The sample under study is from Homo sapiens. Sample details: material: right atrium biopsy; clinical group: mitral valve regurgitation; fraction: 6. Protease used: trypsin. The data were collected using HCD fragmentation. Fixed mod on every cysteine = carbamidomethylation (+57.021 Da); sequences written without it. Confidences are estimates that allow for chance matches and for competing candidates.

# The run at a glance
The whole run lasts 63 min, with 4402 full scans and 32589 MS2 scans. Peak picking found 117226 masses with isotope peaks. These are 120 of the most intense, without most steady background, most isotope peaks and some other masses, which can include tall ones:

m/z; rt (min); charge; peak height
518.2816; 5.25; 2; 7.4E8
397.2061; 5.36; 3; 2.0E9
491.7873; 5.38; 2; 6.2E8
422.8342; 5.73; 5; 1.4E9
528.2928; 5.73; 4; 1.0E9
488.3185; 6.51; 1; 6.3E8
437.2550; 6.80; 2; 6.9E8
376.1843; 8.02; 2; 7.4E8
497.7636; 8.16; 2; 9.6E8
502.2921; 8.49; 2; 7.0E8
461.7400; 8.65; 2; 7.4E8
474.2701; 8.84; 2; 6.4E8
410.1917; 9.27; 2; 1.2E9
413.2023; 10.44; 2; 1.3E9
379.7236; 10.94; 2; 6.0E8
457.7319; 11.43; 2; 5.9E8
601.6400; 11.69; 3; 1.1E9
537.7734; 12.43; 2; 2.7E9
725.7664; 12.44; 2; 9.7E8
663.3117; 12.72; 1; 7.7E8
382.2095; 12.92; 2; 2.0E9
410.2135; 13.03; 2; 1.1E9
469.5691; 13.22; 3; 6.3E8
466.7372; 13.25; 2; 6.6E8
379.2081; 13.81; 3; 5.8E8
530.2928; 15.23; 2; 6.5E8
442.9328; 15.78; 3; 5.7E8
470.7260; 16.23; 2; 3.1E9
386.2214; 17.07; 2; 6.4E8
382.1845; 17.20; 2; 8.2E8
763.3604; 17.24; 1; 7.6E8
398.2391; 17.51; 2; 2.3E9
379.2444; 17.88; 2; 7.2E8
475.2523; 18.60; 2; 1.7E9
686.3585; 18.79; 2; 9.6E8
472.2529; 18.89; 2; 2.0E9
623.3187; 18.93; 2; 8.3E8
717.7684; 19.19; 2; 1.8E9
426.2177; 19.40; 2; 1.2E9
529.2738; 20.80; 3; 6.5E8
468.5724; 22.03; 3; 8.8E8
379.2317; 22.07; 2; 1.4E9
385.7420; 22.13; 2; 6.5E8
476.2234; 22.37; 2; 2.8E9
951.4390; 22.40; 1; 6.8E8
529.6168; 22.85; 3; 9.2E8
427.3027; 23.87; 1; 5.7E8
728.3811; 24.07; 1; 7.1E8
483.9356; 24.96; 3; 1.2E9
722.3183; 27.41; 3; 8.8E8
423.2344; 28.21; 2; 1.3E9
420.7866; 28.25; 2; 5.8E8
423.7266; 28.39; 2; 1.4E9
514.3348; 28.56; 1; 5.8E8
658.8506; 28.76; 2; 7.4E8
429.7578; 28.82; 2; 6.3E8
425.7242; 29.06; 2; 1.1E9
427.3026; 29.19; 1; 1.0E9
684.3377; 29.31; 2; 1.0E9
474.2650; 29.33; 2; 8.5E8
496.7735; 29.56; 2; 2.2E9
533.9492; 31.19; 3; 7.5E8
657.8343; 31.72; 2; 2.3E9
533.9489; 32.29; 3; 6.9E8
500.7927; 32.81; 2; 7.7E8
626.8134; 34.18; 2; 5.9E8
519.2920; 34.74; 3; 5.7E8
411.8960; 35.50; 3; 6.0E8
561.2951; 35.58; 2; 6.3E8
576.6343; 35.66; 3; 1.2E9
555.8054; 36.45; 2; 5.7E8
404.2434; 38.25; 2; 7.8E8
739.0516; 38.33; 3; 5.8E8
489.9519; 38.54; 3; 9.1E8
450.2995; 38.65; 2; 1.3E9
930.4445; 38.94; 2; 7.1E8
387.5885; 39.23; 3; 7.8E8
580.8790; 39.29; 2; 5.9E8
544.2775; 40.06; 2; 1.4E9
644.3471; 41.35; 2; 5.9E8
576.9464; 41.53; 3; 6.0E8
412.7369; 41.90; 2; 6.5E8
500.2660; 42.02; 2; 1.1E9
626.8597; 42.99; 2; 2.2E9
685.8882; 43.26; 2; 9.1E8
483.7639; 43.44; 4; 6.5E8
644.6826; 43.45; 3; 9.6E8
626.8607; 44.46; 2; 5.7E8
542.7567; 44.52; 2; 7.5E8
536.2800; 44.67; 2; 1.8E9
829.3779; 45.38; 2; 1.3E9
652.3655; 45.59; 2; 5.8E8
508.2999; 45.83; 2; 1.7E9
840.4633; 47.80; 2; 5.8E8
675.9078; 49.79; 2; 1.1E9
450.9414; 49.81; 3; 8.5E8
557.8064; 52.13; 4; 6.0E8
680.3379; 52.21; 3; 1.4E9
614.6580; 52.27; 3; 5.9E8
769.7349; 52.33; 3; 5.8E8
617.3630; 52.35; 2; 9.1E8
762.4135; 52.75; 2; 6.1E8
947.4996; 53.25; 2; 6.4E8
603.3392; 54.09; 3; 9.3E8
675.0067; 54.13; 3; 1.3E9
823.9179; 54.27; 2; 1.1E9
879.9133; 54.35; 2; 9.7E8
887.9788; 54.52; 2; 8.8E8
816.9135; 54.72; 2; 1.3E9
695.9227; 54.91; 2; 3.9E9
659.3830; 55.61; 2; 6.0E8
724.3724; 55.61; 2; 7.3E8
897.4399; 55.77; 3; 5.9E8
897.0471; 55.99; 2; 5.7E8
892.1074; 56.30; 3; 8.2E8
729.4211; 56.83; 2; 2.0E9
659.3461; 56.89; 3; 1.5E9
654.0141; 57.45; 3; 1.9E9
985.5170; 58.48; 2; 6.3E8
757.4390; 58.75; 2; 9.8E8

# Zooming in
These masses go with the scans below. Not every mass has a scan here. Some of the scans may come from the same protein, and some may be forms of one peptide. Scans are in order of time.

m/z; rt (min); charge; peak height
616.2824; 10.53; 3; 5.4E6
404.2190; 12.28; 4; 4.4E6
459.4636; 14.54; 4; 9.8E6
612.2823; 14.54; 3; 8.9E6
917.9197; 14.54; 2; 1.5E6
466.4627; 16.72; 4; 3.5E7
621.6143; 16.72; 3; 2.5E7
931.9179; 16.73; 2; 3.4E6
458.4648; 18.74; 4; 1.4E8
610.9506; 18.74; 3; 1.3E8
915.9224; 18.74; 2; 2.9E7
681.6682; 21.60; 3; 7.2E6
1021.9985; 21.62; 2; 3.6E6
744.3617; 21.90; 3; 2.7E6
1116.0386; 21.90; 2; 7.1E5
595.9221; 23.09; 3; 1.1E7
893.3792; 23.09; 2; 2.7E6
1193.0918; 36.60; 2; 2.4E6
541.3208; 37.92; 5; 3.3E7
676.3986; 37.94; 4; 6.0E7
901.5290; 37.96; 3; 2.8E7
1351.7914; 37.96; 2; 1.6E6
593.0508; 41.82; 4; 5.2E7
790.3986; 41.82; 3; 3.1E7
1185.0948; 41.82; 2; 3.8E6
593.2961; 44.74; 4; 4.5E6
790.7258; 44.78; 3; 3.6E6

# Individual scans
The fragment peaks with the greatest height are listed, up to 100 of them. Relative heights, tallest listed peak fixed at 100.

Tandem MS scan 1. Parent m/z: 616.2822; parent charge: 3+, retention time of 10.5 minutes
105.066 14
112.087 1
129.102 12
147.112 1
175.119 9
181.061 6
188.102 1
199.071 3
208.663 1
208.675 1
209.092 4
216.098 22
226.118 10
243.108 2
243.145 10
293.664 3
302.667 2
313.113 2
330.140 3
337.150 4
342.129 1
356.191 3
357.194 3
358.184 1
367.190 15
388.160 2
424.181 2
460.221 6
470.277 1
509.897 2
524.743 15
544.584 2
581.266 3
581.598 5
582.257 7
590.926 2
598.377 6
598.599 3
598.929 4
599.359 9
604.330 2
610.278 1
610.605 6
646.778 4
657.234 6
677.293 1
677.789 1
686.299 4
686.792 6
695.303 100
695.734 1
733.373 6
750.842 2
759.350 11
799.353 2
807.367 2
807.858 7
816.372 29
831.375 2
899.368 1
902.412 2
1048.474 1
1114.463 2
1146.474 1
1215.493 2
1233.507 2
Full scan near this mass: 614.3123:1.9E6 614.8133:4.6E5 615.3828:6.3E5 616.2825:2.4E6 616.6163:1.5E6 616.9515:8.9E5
Peak assignments: 112.087 = immonium R-NH3 | 175.119 = y1 | 188.102 = a2 | 199.071 = b2-NH3 | 216.098 = b2 | 243.108 = QN internal | 243.145 = NK internal | 302.667 = y4++ | 313.113 = b3-NH3 | 330.140 = b3 | 342.129 = PED internal | 358.184 = y5-H2O++ | 367.190 = y5++ | 460.221 = y7++ | 524.743 = y8++ | 544.584 = y13+++ | 582.257 = y9++ | 604.330 = y4 | 610.278 = precursor-H2O+++ | 610.605 = precursor-NH3+++ | 646.778 = y10++ | 657.234 = PEDEAD internal | 686.299 = y11-H2O++ | 686.792 = y11-NH3++ | 695.303 = y11++ | 733.373 = y5 | 750.842 = y12-NH3++ | 759.350 = y12++ | 799.353 = b7 | 807.367 = y13-H2O++ | 807.858 = y13-NH3++ | 816.372 = y13++ | 831.375 = y6-NH3 | 902.412 = y7-NH3 | 1048.474 = y8 | 1114.463 = b10 | 1146.474 = y9-NH3
Ranking:
  SQNKPEDEADEW(ox)ARR, 70%
From: LIM domain-binding protein 3 (LDB3, O75112), if the peptide is right

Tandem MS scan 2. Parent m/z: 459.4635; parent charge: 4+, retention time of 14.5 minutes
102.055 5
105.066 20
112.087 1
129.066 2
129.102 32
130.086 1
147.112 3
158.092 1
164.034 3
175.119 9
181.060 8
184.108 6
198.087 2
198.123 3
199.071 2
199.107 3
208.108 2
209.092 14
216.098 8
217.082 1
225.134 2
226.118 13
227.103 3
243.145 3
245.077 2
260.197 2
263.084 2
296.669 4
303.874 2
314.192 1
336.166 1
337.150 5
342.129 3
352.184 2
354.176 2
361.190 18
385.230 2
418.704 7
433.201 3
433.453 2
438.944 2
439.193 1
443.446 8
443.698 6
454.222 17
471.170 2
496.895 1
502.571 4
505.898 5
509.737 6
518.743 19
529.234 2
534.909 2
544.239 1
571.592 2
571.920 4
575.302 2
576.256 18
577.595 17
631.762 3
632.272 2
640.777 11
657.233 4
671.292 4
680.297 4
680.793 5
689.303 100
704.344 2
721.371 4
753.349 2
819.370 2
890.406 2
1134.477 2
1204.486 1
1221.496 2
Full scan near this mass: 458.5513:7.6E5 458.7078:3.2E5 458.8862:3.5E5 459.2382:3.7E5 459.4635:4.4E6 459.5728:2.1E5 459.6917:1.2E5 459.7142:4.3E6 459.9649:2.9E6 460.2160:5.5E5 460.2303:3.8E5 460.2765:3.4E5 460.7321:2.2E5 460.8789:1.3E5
Peak assignments: 102.055 = immonium E | 112.087 = immonium R-NH3 | 158.092 = y1-NH3 | 175.119 = y1 | 198.087 = b2-H2O | 199.071 = b2-NH3 | 199.107 = PE-CO internal | 209.092 = PE-H2O internal | 216.098 = b2 | 217.082 = ED-CO internal | 227.103 = PE internal | 243.145 = NK internal | 245.077 = ED internal | 296.669 = y4++ | 314.192 = y2-NH3 | 342.129 = PED internal | 352.184 = y5-H2O++ | 361.190 = y5++ | 385.230 = y3-NH3 | 418.704 = y6++ | 454.222 = y7++ | 471.170 = PEDE internal | 502.571 = y12+++ | 509.737 = y8-H2O++ | 518.743 = y8++ | 575.302 = y4-NH3 | 576.256 = y9++ | 640.777 = y10++ | 657.233 = PEDEAD internal | 680.297 = y11-H2O++ | 680.793 = y11-NH3++ | 689.303 = y11++ | 704.344 = y5-NH3 | 721.371 = y5 | 753.349 = y12++ | 819.370 = y6-NH3 | 890.406 = y7-NH3 | 1134.477 = y9-NH3
Ranking:
  SQNKPEDEADEW(kyn)ARR, 90%
From: LIM domain-binding protein 3 (LDB3, O75112)

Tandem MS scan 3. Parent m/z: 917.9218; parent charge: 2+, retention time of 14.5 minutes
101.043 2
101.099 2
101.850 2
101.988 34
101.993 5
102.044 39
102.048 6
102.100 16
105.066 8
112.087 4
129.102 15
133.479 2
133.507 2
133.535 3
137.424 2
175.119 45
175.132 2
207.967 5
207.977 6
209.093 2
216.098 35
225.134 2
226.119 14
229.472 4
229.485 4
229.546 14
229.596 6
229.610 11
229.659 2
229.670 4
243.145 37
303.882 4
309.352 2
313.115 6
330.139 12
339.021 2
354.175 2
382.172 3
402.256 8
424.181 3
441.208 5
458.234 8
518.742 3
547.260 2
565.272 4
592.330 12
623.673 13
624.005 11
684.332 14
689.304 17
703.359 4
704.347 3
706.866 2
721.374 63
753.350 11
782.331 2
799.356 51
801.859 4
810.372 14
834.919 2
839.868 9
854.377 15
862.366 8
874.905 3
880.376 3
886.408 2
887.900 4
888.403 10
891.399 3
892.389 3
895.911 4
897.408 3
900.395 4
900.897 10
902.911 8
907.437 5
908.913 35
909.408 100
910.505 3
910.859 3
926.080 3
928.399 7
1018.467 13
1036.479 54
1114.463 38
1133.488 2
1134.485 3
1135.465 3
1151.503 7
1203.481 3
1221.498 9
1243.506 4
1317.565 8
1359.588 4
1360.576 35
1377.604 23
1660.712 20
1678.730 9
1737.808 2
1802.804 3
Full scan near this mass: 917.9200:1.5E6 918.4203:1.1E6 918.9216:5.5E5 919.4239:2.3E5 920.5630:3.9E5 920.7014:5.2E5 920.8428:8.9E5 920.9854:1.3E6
Same neutral mass as scan 2, at another charge and at about the same time. Shared peaks include scan 2's b2, y1, y5, y8++, y11++ and y12++.
Peak assignments: 112.087 = immonium R-NH3 | 175.119 = y1 | 216.098 = b2 | 243.145 = NK internal | 313.115 = b3-NH3 | 330.139 = b3 | 402.256 = y3 | 441.208 = b4-NH3 | 458.234 = b4 | 518.742 = y8++ | 547.260 = EW(kyn)AR internal | 592.330 = y4 | 684.332 = b6 | 689.304 = y11++ | 703.359 = y5-H2O | 704.347 = y5-NH3 | 721.374 = y5 | 753.350 = y12++ | 782.331 = b7-NH3 | 799.356 = b7 | 801.859 = y13-NH3++ | 810.372 = y13++ | 907.437 = y7 | 908.913 = precursor-H2O++ | 909.408 = precursor-NH3++ | 928.399 = b8 | 1018.467 = y8-H2O | 1036.479 = y8 | 1114.463 = b10 | 1133.488 = y9-H2O | 1134.485 = y9-NH3 | 1151.503 = y9 | 1243.506 = b11 | 1359.588 = y11-H2O | 1360.576 = y11-NH3 | 1377.604 = y11 | 1660.712 = b14
Ranking:
  SQNKPEDEADEW(kyn)ARR, 90%
From: LIM domain-binding protein 3 (LDB3, O75112)

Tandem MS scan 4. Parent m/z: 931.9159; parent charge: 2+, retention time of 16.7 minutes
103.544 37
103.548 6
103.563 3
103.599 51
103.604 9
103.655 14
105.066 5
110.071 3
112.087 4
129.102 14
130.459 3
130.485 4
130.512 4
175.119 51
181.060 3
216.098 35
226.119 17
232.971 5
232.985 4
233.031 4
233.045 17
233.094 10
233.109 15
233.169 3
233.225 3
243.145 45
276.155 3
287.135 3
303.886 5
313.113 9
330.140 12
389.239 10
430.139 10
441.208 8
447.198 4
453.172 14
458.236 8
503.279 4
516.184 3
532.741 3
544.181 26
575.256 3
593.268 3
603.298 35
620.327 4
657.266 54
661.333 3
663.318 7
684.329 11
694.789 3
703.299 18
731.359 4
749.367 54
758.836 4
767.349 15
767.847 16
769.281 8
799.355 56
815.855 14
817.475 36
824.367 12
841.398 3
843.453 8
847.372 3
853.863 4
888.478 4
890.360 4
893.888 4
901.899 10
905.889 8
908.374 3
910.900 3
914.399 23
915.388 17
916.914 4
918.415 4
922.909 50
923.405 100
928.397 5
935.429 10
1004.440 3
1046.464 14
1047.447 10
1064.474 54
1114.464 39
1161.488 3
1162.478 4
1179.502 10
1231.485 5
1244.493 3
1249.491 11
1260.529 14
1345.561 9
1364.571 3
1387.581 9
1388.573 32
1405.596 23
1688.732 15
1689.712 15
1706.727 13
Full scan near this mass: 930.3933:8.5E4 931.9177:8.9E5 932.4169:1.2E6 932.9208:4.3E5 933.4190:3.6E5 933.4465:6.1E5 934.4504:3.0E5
Compared with scan 3, this peptide measures about 27.99 Da heavier. Shared peaks include scan 3's b2, b3, b4, b6, b7, b8, b10 and y1. Moved by the same mass, divided by the ion's charge: scan 3's y4 to 620.327, y5 to 749.367, y7 to 935.429, y8 to 1064.474, y8++ to 532.741.
Peak assignments: 112.087 = immonium R-NH3 | 175.119 = y1 | 216.098 = b2 | 243.145 = NK internal | 313.113 = b3-NH3 | 330.140 = b3 | 441.208 = b4-NH3 | 458.236 = b4 | 532.741 = y8++ | 575.256 = EW(diox)AR internal | 603.298 = y4-NH3 | 620.327 = y4 | 684.329 = b6 | 694.789 = y11-NH3++ | 703.299 = y11++ | 731.359 = y5-H2O | 749.367 = y5 | 758.836 = y12-NH3++ | 767.349 = y12++ | 767.847 = y12++ M+1 | 799.355 = b7 | 815.855 = y13-NH3++ | 824.367 = y13++ | 847.372 = y6-NH3 | 922.909 = precursor-H2O++ | 923.405 = precursor-NH3++ | 928.397 = b8 | 935.429 = y7 | 1046.464 = y8-H2O | 1047.447 = y8-NH3 | 1064.474 = y8 | 1114.464 = b10 | 1161.488 = y9-H2O | 1162.478 = y9-NH3 | 1179.502 = y9 | 1387.581 = y11-H2O | 1388.573 = y11-NH3 | 1405.596 = y11
Ranking:
  SQNKPEDEADEW(diox)ARR, 85%
From: LIM domain-binding protein 3 (LDB3, O75112)

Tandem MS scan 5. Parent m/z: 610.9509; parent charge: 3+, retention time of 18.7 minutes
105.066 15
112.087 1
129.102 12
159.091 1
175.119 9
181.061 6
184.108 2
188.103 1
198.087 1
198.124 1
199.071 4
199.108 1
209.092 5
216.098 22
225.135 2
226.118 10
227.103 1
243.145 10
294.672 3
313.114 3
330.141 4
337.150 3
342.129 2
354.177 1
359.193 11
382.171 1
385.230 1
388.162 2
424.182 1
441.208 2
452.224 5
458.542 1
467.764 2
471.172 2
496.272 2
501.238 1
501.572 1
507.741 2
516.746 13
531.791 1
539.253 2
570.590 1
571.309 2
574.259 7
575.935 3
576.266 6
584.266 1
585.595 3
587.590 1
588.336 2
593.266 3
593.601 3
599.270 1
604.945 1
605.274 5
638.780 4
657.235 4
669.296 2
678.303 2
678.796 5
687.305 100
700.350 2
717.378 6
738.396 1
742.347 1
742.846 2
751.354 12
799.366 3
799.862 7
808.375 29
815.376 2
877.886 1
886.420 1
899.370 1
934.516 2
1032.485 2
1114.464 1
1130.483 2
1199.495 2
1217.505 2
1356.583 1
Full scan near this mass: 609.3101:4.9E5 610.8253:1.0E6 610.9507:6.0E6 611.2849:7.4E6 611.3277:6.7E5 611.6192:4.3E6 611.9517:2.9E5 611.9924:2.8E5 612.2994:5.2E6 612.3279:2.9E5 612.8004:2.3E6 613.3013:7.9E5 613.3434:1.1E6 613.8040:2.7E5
Against scan 2, this peptide measures about 3.99 Da lighter. Shared peaks include that scan's b2 and y1. Shifted by that mass, divided by the ion's charge: that scan's y4++ to 294.672, y5 to 717.378, y5++ to 359.193, y7++ to 452.224, y8++ to 516.746.
Peak assignments: 112.087 = immonium R-NH3 | 159.091 = immonium W | 175.119 = y1 | 188.103 = a2 | 198.087 = b2-H2O | 199.071 = b2-NH3 | 199.108 = PE-CO internal | 209.092 = PE-H2O internal | 216.098 = b2 | 227.103 = PE internal | 243.145 = NK internal | 294.672 = y4++ | 313.114 = b3-NH3 | 330.141 = b3 | 342.129 = PED internal | 359.193 = y5++ | 385.230 = y3-NH3 | 441.208 = b4-NH3 | 452.224 = y7++ | 471.172 = PEDE internal | 501.238 = y12+++ | 501.572 = y12+++ M+1 | 507.741 = y8-H2O++ | 516.746 = y8++ | 539.253 = y13+++ | 571.309 = y4-NH3 | 574.259 = y9++ | 588.336 = y4 | 604.945 = precursor-H2O+++ | 605.274 = precursor-NH3+++ | 638.780 = y10++ | 657.235 = PEDEAD internal | 678.303 = y11-H2O++ | 678.796 = y11-NH3++ | 687.305 = y11++ | 700.350 = y5-NH3 | 717.378 = y5 | 742.347 = y12-H2O++ | 742.846 = y12-NH3++ | 751.354 = y12++ | 799.862 = y13-NH3++ | 808.375 = y13++ | 815.376 = y6-NH3 | 886.420 = y7-NH3 | 1032.485 = y8 | 1114.464 = b10 | 1130.483 = y9-NH3 | 1356.583 = y11-NH3
Ranking:
  SQNKPEDEADEWARR, 99%
From: LIM domain-binding protein 3 (LDB3, O75112)

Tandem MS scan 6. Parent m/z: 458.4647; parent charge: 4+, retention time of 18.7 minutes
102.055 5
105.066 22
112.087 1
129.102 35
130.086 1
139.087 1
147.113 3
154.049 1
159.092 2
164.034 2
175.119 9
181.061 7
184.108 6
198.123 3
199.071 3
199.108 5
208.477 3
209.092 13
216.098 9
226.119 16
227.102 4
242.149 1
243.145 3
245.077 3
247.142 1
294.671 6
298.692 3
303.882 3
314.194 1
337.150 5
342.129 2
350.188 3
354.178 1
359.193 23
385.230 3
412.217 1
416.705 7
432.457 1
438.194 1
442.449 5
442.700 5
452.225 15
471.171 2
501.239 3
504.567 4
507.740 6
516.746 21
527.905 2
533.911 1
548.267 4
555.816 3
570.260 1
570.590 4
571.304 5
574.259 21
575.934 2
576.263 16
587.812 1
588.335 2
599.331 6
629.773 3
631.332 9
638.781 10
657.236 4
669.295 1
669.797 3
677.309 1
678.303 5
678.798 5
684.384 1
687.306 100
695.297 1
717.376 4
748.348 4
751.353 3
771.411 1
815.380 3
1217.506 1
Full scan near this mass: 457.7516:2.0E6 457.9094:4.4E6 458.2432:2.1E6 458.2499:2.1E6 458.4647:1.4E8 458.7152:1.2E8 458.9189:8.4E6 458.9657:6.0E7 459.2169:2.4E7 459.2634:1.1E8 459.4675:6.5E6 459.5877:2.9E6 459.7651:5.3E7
Same neutral mass as scan 5, at another charge and at about the same time. Recurring here: that scan's y5++, y7++, y8++, y9++, y10++, y11++, y12++ and y12+++.
Peak assignments: 102.055 = immonium E | 112.087 = immonium R-NH3 | 159.092 = immonium W | 175.119 = y1 | 199.071 = b2-NH3 | 199.108 = PE-CO internal | 209.092 = PE-H2O internal | 216.098 = b2 | 227.102 = PE internal | 243.145 = NK internal | 245.077 = ED internal | 294.671 = y4++ | 314.194 = y2-NH3 | 342.129 = PED internal | 350.188 = y5-H2O++ | 359.193 = y5++ | 385.230 = y3-NH3 | 416.705 = y6++ | 452.225 = y7++ | 471.171 = PEDE internal | 501.239 = y12+++ | 507.740 = y8-H2O++ | 516.746 = y8++ | 571.304 = y4-NH3 | 574.259 = y9++ | 588.335 = y4 | 629.773 = y10-H2O++ | 638.781 = y10++ | 657.236 = PEDEAD internal | 678.303 = y11-H2O++ | 678.798 = y11-NH3++ | 687.306 = y11++ | 717.376 = y5 | 751.353 = y12++ | 815.380 = y6-NH3
Ranking:
  SQNKPEDEADEWARR, 99%
From: LIM domain-binding protein 3 (LDB3, O75112)

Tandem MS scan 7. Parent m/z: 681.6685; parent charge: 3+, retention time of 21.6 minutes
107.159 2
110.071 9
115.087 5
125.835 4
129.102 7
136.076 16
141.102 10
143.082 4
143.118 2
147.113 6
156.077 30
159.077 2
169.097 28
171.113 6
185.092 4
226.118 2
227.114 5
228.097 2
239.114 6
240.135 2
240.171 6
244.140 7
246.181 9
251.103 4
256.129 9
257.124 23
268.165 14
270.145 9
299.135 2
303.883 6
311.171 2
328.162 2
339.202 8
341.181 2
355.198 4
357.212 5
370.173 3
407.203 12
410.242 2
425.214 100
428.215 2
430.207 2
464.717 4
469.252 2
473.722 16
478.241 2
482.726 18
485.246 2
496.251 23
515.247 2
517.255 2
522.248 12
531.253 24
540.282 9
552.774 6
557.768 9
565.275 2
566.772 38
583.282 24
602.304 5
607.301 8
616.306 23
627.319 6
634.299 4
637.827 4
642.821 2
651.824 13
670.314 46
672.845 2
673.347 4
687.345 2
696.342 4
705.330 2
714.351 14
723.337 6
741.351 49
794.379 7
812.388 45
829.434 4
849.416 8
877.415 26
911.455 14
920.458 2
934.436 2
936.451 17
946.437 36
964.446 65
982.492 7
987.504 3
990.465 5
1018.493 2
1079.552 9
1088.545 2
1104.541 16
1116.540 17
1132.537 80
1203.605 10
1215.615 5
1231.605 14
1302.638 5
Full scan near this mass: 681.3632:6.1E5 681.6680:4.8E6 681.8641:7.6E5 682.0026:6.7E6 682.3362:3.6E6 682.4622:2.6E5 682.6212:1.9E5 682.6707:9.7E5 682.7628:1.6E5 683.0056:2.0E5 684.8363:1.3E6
Peak assignments: 110.071 = immonium H | 115.087 = AA-CO internal | 136.076 = immonium Y | 141.102 = PA-CO internal | 143.082 = AA internal | 143.118 = AV-CO internal | 156.077 = y1 | 159.077 = AS internal | 169.097 = PA internal | 171.113 = AV internal | 185.092 = SP internal | 226.118 = PQ internal | 227.114 = b2-NH3 | 239.114 = y2-H2O | 240.135 = APA internal | 244.140 = b2 | 251.103 = SY internal | 256.129 = SPA internal | 257.124 = y2 | 268.165 = PAV internal | 270.145 = PAT internal | 328.162 = y3 | 339.202 = PAVA internal | 341.181 = APAT internal | 355.198 = SPAV internal | 407.203 = y4-H2O | 410.242 = PAVAA internal | 425.214 = y4 | 430.207 = b8-H2O++ | 469.252 = b4 | 473.722 = b9-H2O++ | 478.241 = y5-H2O | 482.726 = b9++ | 496.251 = y5 | 522.248 = b10-H2O++ | 531.253 = b10++ | 557.768 = b11-H2O++ | 565.275 = y6-H2O | 566.772 = b11++ | 583.282 = y6 | 607.301 = b12-H2O++ | 616.306 = b12++ | 627.319 = b6 | 642.821 = b13-H2O++ | 651.824 = b13++ | 670.314 = y7 | 687.345 = b14++ | 696.342 = b7-H2O | 714.351 = b7 | 723.337 = y8-H2O | 741.351 = y8 | 794.379 = y9-H2O | 812.388 = y9 | 849.416 = b18-H2O++ | 877.415 = b8 | 911.455 = y10 | 936.451 = a9 | 946.437 = b9-H2O | 964.446 = b9 | 982.492 = y11 | 1079.552 = y12 | 1104.541 = a11 | 1132.537 = b11 | 1203.605 = a12 | 1231.605 = b12 | 1302.638 = b13
Ranking:
  SRPQASSYSPAVAASSAPATH, 99%
From: a variant or close relative of LIM domain-binding protein 3 (LDB3, O75112)

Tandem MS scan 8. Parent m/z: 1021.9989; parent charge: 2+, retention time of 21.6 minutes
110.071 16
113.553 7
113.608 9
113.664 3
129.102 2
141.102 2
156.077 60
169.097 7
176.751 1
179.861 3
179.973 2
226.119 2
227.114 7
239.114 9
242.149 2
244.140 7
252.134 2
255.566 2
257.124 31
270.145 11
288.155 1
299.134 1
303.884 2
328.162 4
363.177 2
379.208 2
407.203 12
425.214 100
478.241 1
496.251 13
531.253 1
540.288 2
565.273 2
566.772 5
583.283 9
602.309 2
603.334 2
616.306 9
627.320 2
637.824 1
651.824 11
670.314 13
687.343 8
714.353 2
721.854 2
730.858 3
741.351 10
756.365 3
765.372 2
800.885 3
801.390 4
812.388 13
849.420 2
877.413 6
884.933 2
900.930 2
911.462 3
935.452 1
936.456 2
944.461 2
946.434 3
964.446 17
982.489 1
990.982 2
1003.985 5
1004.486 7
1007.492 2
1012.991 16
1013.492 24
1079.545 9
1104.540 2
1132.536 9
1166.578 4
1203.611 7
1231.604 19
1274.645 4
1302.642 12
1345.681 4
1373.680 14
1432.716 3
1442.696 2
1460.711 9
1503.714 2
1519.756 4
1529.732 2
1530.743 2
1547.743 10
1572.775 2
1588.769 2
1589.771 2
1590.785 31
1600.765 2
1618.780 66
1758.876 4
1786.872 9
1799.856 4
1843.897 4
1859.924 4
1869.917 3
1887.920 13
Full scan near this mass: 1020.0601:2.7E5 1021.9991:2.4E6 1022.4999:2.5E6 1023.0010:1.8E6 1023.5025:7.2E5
Same neutral mass as scan 7, in a different charge state and at about the same time. The peaks in common include scan 7's y5, y6, y7, y8, y9, y10, y11 and y12.
Peak assignments: 110.071 = immonium H | 141.102 = PA-CO internal | 156.077 = y1 | 169.097 = PA internal | 226.119 = PQ internal | 227.114 = b2-NH3 | 239.114 = y2-H2O | 242.149 = AVA internal | 244.140 = b2 | 252.134 = PAT-H2O internal | 257.124 = y2 | 270.145 = PAT internal | 328.162 = y3 | 407.203 = y4-H2O | 425.214 = y4 | 478.241 = y5-H2O | 496.251 = y5 | 531.253 = b10++ | 540.288 = b5 | 565.273 = y6-H2O | 566.772 = b11++ | 583.283 = y6 | 616.306 = b12++ | 627.320 = b6 | 651.824 = b13++ | 670.314 = y7 | 687.343 = b14++ | 714.353 = b7 | 721.854 = b15-H2O++ | 730.858 = b15++ | 741.351 = y8 | 765.372 = b16-H2O++ | 800.885 = b17-H2O++ | 801.390 = b17-H2O++ M+1 | 812.388 = y9 | 849.420 = b18-H2O++ | 877.413 = b8 | 884.933 = b19-H2O++ | 911.462 = y10 | 935.452 = b20-H2O++ | 936.456 = a9 | 944.461 = b20++ | 946.434 = b9-H2O | 964.446 = b9 | 982.489 = y11 | 1012.991 = precursor-H2O++ | 1013.492 = precursor-NH3++ | 1079.545 = y12 | 1104.540 = a11 | 1132.536 = b11 | 1166.578 = y13 | 1203.611 = a12 | 1231.604 = b12 | 1274.645 = a13 | 1302.642 = b13 | 1345.681 = a14 | 1373.680 = b14 | 1432.716 = a15 | 1442.696 = b15-H2O | 1460.711 = b15 | 1503.714 = y16 | 1519.756 = a16 | 1529.732 = b16-H2O | 1530.743 = b16-H2O M+1 | 1547.743 = b16 | 1590.785 = a17 | 1600.765 = b17-H2O | 1618.780 = b17 | 1758.876 = a19 | 1786.872 = b19 | 1799.856 = y19 | 1859.924 = a20 | 1869.917 = b20-H2O | 1887.920 = b20
Ranking:
  SRPQASSYSPAVAASSAPATH, 99%
From: a variant or close relative of LIM domain-binding protein 3 (LDB3, O75112)

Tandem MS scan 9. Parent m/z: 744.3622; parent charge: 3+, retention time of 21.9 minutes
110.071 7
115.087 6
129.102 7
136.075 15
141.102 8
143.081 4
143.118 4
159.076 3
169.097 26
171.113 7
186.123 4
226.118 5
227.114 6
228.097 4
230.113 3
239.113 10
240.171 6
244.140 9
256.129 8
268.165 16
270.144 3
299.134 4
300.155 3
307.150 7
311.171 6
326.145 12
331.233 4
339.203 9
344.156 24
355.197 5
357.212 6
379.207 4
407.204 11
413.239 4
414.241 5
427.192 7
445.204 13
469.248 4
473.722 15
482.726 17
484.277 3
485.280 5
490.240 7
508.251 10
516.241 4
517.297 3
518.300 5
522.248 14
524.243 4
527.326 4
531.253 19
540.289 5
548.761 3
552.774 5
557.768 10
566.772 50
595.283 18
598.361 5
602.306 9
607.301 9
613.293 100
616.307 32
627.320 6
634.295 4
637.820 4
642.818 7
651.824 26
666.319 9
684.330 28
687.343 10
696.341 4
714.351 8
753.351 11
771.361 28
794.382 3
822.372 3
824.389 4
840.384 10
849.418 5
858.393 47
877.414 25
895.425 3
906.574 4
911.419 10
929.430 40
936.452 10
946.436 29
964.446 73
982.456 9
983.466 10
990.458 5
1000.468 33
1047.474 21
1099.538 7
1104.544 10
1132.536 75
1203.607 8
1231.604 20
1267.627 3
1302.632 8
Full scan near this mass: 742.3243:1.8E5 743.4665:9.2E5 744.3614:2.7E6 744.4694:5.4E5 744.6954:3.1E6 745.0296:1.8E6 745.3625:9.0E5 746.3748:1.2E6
Against scan 7, this peptide measures about 188.08 Da heavier. Recurring here: scan 7's b10++, b11, b11++, b12, b12++, b13, b13++ and b14++. Shifted by that mass: that scan's y1 to 344.156 (y3 here), y2 to 445.204 (y4 here), y3 to 516.241 (y5 here), y4 to 613.293 (y6 here), y5 to 684.330 (y7 here).
Peak assignments: 110.071 = immonium H | 115.087 = AA-CO internal | 136.075 = immonium Y | 141.102 = PA-CO internal | 143.081 = AA internal | 143.118 = AV-CO internal | 159.076 = AS internal | 169.097 = PA internal | 171.113 = AV internal | 226.118 = PQ internal | 227.114 = b2-NH3 | 230.113 = AAS internal | 239.113 = TH internal | 244.140 = b2 | 256.129 = SPA internal | 268.165 = PAV internal | 270.144 = PAT internal | 307.150 = y6++ | 326.145 = y3-H2O | 339.203 = PAVA internal | 344.156 = y3 | 355.197 = SPAV internal | 407.204 = PATH internal | 427.192 = y4-H2O | 445.204 = y4 | 469.248 = b4 | 473.722 = b9-H2O++ | 482.726 = b9++ | 508.251 = PATHT internal | 516.241 = y5 | 522.248 = b10-H2O++ | 531.253 = b10++ | 540.289 = b5 | 557.768 = b11-H2O++ | 566.772 = b11++ | 595.283 = y6-H2O | 607.301 = b12-H2O++ | 613.293 = y6 | 616.307 = b12++ | 627.320 = b6 | 642.818 = b13-H2O++ | 651.824 = b13++ | 666.319 = y7-H2O | 684.330 = y7 | 687.343 = b14++ | 696.341 = b7-H2O | 714.351 = b7 | 753.351 = y8-H2O | 771.361 = y8 | 840.384 = y9-H2O | 849.418 = b18-H2O++ | 858.393 = y9 | 877.414 = b8 | 911.419 = y10-H2O | 929.430 = y10 | 936.452 = a9 | 946.436 = b9-H2O | 964.446 = b9 | 982.456 = y11-H2O | 983.466 = y11-H2O M+1 | 1000.468 = y11 | 1099.538 = y12 | 1104.544 = a11 | 1132.536 = b11 | 1203.607 = a12 | 1231.604 = b12 | 1267.627 = y14 | 1302.632 = b13
Ranking:
  SRPQASSYSPAVAASSAPATHTS, 99%
From: a variant or close relative of LIM domain-binding protein 3 (LDB3, O75112)

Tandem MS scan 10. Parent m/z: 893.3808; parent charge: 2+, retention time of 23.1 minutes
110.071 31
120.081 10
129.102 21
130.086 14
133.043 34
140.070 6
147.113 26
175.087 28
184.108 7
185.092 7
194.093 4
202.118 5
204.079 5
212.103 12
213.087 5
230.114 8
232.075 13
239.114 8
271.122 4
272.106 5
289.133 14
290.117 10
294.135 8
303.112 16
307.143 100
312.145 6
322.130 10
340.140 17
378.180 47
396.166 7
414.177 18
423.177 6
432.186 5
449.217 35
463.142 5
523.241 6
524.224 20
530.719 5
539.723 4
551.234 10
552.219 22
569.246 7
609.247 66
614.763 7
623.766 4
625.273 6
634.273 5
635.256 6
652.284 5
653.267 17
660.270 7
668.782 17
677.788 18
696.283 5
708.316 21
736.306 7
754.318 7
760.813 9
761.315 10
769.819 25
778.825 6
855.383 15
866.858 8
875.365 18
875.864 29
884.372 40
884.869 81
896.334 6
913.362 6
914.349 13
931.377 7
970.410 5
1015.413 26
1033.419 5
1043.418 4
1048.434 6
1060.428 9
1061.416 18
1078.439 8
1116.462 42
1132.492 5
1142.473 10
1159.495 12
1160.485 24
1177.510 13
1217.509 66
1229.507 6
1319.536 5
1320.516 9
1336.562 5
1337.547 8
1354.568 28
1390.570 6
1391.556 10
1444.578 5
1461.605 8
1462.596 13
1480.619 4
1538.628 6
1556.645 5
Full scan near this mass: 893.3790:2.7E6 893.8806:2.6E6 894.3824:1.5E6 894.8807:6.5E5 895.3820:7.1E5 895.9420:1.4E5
Peak assignments: 110.071 = immonium H | 120.081 = immonium F | 129.102 = y1-H2O | 130.086 = y1-NH3 | 133.043 = immonium C(cam) | 147.113 = y1 | 202.118 = a2 | 204.079 = CA-CO internal | 212.103 = b2-H2O | 213.087 = b2-NH3 | 230.114 = b2 | 232.075 = CA internal | 239.114 = HT internal | 289.133 = y2-H2O | 290.117 = y2-NH3 | 303.112 = CAA internal | 307.143 = y2 | 312.145 = W(ox)H-CO internal | 340.140 = W(ox)H internal | 378.180 = y3 | 414.177 = b3-H2O | 432.186 = b3 | 449.217 = y4 | 463.142 = CAAC internal | 530.719 = b8-H2O++ | 539.723 = b8++ | 551.234 = b4-H2O | 552.219 = b4-NH3 | 569.246 = b4 | 609.247 = y5 | 652.284 = b5-H2O | 653.267 = b5-NH3 | 660.270 = b10-H2O++ | 668.782 = y11-H2O++ | 677.788 = y11++ | 696.283 = b11-NH3++ | 708.316 = y6 | 754.318 = b6-NH3 | 769.819 = y12-H2O++ | 778.825 = y12++ | 855.383 = y7 | 884.372 = precursor-H2O++ | 884.869 = precursor-NH3++ | 913.362 = b7-H2O | 914.349 = b7-NH3 | 931.377 = b7 | 1015.413 = y8 | 1060.428 = b8-H2O | 1061.416 = b8-NH3 | 1078.439 = b8 | 1116.462 = y9 | 1159.495 = b9-H2O | 1160.485 = b9-NH3 | 1177.510 = b9 | 1217.509 = y10 | 1319.536 = b10-H2O | 1320.516 = b10-NH3 | 1336.562 = y11-H2O | 1337.547 = b10 | 1354.568 = y11 | 1390.570 = b11-H2O | 1391.556 = b11-NH3 | 1461.605 = b12-H2O | 1462.596 = b12-NH3 | 1538.628 = y12-H2O | 1556.645 = y12
Ranking:
  QTW(ox)HTTCFVCAACK, 90%
From: LIM domain-binding protein 3 (LDB3, O75112)

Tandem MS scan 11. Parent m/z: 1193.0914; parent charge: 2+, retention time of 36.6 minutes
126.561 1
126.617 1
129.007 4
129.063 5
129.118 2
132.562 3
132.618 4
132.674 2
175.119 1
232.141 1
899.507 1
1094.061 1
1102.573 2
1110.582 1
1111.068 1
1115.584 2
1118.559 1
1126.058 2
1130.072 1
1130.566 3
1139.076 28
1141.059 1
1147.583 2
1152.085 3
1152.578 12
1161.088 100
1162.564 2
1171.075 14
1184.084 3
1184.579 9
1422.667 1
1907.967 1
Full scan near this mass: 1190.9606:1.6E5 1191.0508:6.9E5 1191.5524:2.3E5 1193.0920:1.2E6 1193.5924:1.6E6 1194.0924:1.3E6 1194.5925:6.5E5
Peak assignments: 175.119 = y1 | 232.141 = y2 | 899.507 = y9-CH4SO | 1094.061 = y19++ | 1102.573 = y10-NH3 | 1161.088 = precursor-CH4SO++ | 1184.084 = precursor-H2O++ | 1184.579 = precursor-NH3++ | 1422.667 = b12
Ranking:
  TPLCGHCNNVIRGPFLVAM(ox)GR, 60%
From: LIM domain-binding protein 3 (LDB3, O75112), if the peptide is right

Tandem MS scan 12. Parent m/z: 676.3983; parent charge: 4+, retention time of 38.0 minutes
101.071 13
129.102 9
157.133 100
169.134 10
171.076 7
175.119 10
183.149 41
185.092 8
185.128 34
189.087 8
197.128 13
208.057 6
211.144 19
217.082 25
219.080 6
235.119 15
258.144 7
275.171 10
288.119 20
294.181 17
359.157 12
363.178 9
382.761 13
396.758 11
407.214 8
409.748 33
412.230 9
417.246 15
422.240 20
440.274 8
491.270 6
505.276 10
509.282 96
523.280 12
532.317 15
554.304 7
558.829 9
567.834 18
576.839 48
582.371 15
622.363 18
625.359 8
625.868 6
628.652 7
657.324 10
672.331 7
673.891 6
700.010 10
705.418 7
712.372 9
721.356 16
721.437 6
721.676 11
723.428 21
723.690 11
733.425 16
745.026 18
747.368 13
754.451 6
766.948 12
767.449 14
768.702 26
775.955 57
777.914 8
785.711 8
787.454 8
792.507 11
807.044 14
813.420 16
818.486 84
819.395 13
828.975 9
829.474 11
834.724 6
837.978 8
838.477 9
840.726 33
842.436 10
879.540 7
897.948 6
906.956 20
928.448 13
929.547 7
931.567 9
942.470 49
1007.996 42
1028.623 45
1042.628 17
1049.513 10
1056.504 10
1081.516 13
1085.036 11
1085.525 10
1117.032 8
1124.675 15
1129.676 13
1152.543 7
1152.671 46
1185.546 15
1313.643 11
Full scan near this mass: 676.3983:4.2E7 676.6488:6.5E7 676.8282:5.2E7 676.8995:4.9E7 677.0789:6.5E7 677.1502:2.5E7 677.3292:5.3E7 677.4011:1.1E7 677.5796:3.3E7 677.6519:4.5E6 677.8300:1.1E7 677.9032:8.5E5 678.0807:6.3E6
Peak assignments: 101.071 = immonium Q | 129.102 = y1-H2O | 169.134 = PV-CO internal | 171.076 = ST-H2O internal | 183.149 = PI-CO internal | 189.087 = ST internal | 197.128 = PV internal | 211.144 = PI internal | 235.119 = PH internal | 258.144 = y2-NH3 | 275.171 = y2 | 294.181 = PPV internal | 363.178 = PHQ internal | 396.758 = b7++ | 409.748 = y7++ | 412.230 = y3 | 417.246 = b12+++ | 422.240 = PPVQ internal | 440.274 = b8++ | 491.270 = y4-H2O | 509.282 = y4 | 532.317 = b10-H2O++ | 567.834 = b11-H2O++ | 576.839 = b11++ | 582.371 = b5 | 622.363 = y5 | 673.891 = b13++ | 721.437 = y6 | 723.428 = b14++ | 766.948 = y14-H2O++ | 767.449 = y14-NH3++ | 775.955 = y14++ | 787.454 = b15++ | 792.507 = b7 | 818.486 = y7 | 828.975 = b16-H2O++ | 829.474 = b16-H2O++ M+1 | 837.978 = b16++ | 838.477 = b16++ M+1 | 879.540 = b8 | 931.567 = y8 | 1028.623 = y9 | 1124.675 = a11 | 1129.676 = y10 | 1152.671 = b11
Ranking:
  SKRPIPISTTAPPVQTPLPVIPHQK, 99%
From: LIM domain-binding protein 3 (LDB3, O75112)

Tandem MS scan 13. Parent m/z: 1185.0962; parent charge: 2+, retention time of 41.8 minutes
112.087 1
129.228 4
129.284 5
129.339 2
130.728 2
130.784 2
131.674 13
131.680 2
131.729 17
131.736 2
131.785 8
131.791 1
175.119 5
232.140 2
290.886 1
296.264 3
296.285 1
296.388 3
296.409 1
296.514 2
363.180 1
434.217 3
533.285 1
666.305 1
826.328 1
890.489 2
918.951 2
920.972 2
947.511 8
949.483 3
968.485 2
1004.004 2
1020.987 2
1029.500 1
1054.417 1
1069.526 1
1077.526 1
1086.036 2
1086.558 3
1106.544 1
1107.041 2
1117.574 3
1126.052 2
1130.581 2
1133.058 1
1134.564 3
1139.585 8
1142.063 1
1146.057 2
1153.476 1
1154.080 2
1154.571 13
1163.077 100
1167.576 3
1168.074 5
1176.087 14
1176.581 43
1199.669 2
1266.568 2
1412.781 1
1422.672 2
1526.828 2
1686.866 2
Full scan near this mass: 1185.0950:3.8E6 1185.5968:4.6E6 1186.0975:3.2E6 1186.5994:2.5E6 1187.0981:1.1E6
Peak assignments: 112.087 = immonium R-NH3 | 175.119 = y1 | 232.140 = y2 | 363.180 = y3 | 434.217 = y4 | 533.285 = y5 | 666.305 = b6 | 826.328 = b7 | 890.489 = y8 | 918.951 = b16++ | 920.972 = y16++ | 947.511 = y9 | 949.483 = y17++ | 968.485 = b17++ | 1004.004 = b18++ | 1020.987 = y18-NH3++ | 1029.500 = y18++ | 1054.417 = b9 | 1069.526 = b19++ | 1077.526 = y19-NH3++ | 1086.036 = y19++ | 1126.052 = y20-NH3++ | 1134.564 = y20++ | 1153.476 = b10 | 1176.087 = precursor-H2O++ | 1176.581 = precursor-NH3++ | 1199.669 = y11-NH3 | 1266.568 = b11 | 1412.781 = y13-NH3 | 1422.672 = b12 | 1526.828 = y14-NH3 | 1686.866 = y15-NH3
Ranking:
  TPLCGHCNNVIRGPFLVAMGR, 99%
From: LIM domain-binding protein 3 (LDB3, O75112)

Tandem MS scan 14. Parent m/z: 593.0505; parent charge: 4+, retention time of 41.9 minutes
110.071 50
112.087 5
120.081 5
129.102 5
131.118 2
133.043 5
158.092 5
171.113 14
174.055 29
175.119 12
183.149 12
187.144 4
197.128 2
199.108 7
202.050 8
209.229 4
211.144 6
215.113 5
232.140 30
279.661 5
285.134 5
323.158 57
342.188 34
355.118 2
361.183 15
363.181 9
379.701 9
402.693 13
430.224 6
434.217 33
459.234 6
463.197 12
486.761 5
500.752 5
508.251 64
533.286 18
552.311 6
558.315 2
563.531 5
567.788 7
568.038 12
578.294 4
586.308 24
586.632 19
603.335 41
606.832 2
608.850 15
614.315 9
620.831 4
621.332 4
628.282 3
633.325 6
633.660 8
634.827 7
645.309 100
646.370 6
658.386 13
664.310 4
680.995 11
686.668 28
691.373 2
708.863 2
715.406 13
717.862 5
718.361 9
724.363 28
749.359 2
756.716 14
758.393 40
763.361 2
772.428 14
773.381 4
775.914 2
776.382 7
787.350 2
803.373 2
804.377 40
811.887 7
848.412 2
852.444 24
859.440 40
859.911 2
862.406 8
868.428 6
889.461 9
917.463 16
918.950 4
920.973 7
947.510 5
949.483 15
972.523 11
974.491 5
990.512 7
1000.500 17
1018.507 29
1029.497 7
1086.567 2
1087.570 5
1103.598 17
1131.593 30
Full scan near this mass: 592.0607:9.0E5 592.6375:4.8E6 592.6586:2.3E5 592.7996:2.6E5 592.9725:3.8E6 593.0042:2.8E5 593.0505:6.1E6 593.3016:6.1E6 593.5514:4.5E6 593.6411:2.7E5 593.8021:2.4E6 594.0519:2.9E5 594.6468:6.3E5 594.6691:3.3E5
The same neutral mass as scan 13, at another charge and at about the same time. Shared peaks include that scan's y2, y3, y4, y5, y9, y16++, y17++ and y18++.
Peak assignments: 110.071 = immonium H | 112.087 = immonium R-NH3 | 120.081 = immonium F | 133.043 = immonium C(cam) | 158.092 = y1-NH3 | 171.113 = a2 | 175.119 = y1 | 199.108 = b2 | 215.113 = y2-NH3 | 232.140 = y2 | 355.118 = CGH internal | 363.181 = y3 | 434.217 = y4 | 533.286 = y5 | 552.311 = y10++ | 567.788 = y20++++ | 568.038 = y20++++ M+1 | 608.850 = y11++ | 614.315 = y16+++ | 633.325 = y17+++ | 633.660 = y17+++ M+1 | 646.370 = y6 | 658.386 = y12++ | 686.668 = y18+++ | 715.406 = y13++ | 724.363 = y19+++ | 756.716 = y20+++ | 772.428 = y14++ | 852.444 = y15++ | 862.406 = b15++ | 918.950 = b16++ | 920.973 = y16++ | 947.510 = y9 | 949.483 = y17++ | 1029.497 = y18++
Ranking:
  TPLCGHCNNVIRGPFLVAMGR, 99%
From: LIM domain-binding protein 3 (LDB3, O75112)

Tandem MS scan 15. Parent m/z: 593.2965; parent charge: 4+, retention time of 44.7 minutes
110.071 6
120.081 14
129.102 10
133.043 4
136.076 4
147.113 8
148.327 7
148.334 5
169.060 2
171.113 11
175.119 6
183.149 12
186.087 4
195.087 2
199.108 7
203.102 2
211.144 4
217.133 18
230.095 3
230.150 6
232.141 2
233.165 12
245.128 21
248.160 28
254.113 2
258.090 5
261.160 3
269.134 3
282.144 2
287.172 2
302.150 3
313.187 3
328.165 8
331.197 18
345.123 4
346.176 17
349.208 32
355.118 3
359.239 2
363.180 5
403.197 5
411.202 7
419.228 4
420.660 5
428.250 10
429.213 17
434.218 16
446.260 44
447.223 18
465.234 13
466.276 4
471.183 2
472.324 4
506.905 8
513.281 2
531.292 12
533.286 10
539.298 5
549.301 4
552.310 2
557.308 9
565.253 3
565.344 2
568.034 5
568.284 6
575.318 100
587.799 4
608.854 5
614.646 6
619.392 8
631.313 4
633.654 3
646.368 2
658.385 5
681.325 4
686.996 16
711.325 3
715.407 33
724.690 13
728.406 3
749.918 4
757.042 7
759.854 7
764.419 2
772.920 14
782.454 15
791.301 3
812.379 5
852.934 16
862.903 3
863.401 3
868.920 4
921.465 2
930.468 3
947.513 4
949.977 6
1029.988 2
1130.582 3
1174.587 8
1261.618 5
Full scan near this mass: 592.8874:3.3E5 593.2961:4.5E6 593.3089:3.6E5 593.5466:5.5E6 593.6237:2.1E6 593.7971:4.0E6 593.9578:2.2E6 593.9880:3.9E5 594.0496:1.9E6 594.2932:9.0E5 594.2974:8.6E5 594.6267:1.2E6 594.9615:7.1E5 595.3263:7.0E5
Compared with scan 13, the neutral mass is about 0.98 Da heavier. Recurring here: scan 13's y1, y2, y3, y4, y5 and y9. Shifted by that mass, divided by the ion's charge: that scan's y16++ to 921.465, y17++ to 949.977, y18++ to 1029.988.
Peak assignments: 110.071 = immonium H | 120.081 = immonium F | 133.043 = immonium C(cam) | 171.113 = a2 | 175.119 = y1 | 199.108 = b2 | 232.141 = y2 | 302.150 = GPF internal | 355.118 = CGH internal | 363.180 = y3 | 434.218 = y4 | 471.183 = b8++ | 533.286 = y5 | 552.310 = y10++ | 565.253 = PLCGH internal | 568.034 = y20++++ | 568.284 = y20++++ M+1 | 608.854 = y11++ | 614.646 = y16+++ | 633.654 = y17+++ | 646.368 = y6 | 658.385 = y12++ | 686.996 = y18+++ | 715.407 = y13++ | 724.690 = y19+++ | 757.042 = y20+++ | 772.920 = y14++ | 852.934 = y15++ | 862.903 = b15++ | 863.401 = b15++ M+1 | 921.465 = y16++ | 947.513 = y9 | 949.977 = y17++ | 1029.988 = y18++
Ranking:
  TPLCGHCN(deam)NVIRGPFLVAMGR, 98%
From: LIM domain-binding protein 3 (LDB3, O75112)

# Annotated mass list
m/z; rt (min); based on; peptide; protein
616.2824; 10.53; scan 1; SQNKPEDEADEW(ox)ARR (uncertain); LDB3, if the peptide is right
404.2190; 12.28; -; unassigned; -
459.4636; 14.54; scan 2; SQNKPEDEADEW(kyn)ARR; LDB3
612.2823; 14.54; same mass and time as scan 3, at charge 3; SQNKPEDEADEW(kyn)ARR; LDB3
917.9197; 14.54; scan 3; SQNKPEDEADEW(kyn)ARR; LDB3
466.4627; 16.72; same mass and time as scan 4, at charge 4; SQNKPEDEADEW(diox)ARR; LDB3
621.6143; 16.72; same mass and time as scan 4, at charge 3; SQNKPEDEADEW(diox)ARR; LDB3
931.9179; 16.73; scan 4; SQNKPEDEADEW(diox)ARR; LDB3
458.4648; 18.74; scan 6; SQNKPEDEADEWARR; LDB3
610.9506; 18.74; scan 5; SQNKPEDEADEWARR; LDB3
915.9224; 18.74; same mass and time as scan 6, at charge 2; SQNKPEDEADEWARR; LDB3
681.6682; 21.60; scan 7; SRPQASSYSPAVAASSAPATH; a variant or close relative of LDB3
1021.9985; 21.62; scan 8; SRPQASSYSPAVAASSAPATH; a variant or close relative of LDB3
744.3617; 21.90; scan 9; SRPQASSYSPAVAASSAPATHTS; a variant or close relative of LDB3
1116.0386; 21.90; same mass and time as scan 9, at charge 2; SRPQASSYSPAVAASSAPATHTS; a variant or close relative of LDB3
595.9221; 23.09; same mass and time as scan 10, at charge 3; QTW(ox)HTTCFVCAACK; LDB3
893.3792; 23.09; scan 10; QTW(ox)HTTCFVCAACK; LDB3
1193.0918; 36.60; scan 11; TPLCGHCNNVIRGPFLVAM(ox)GR (uncertain); LDB3, if the peptide is right
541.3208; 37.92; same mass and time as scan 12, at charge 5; SKRPIPISTTAPPVQTPLPVIPHQK; LDB3
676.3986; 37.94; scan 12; SKRPIPISTTAPPVQTPLPVIPHQK; LDB3
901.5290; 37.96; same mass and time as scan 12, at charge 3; SKRPIPISTTAPPVQTPLPVIPHQK; LDB3
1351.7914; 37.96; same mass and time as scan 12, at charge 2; SKRPIPISTTAPPVQTPLPVIPHQK; LDB3
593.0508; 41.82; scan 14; TPLCGHCNNVIRGPFLVAMGR; LDB3
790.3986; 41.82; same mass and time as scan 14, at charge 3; TPLCGHCNNVIRGPFLVAMGR; LDB3
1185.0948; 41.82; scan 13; TPLCGHCNNVIRGPFLVAMGR; LDB3
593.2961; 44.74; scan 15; TPLCGHCN(deam)NVIRGPFLVAMGR; LDB3
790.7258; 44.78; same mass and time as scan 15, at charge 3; TPLCGHCN(deam)NVIRGPFLVAMGR; LDB3

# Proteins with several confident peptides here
- Scans 2, 3, 4, 5, 6, 7, 8, 9, 10, 12, 13, 14 and 15: 6 peptides of LIM domain-binding protein 3 (LDB3, O75112) or of its close relatives. Scans 1 and 11 may belong here too.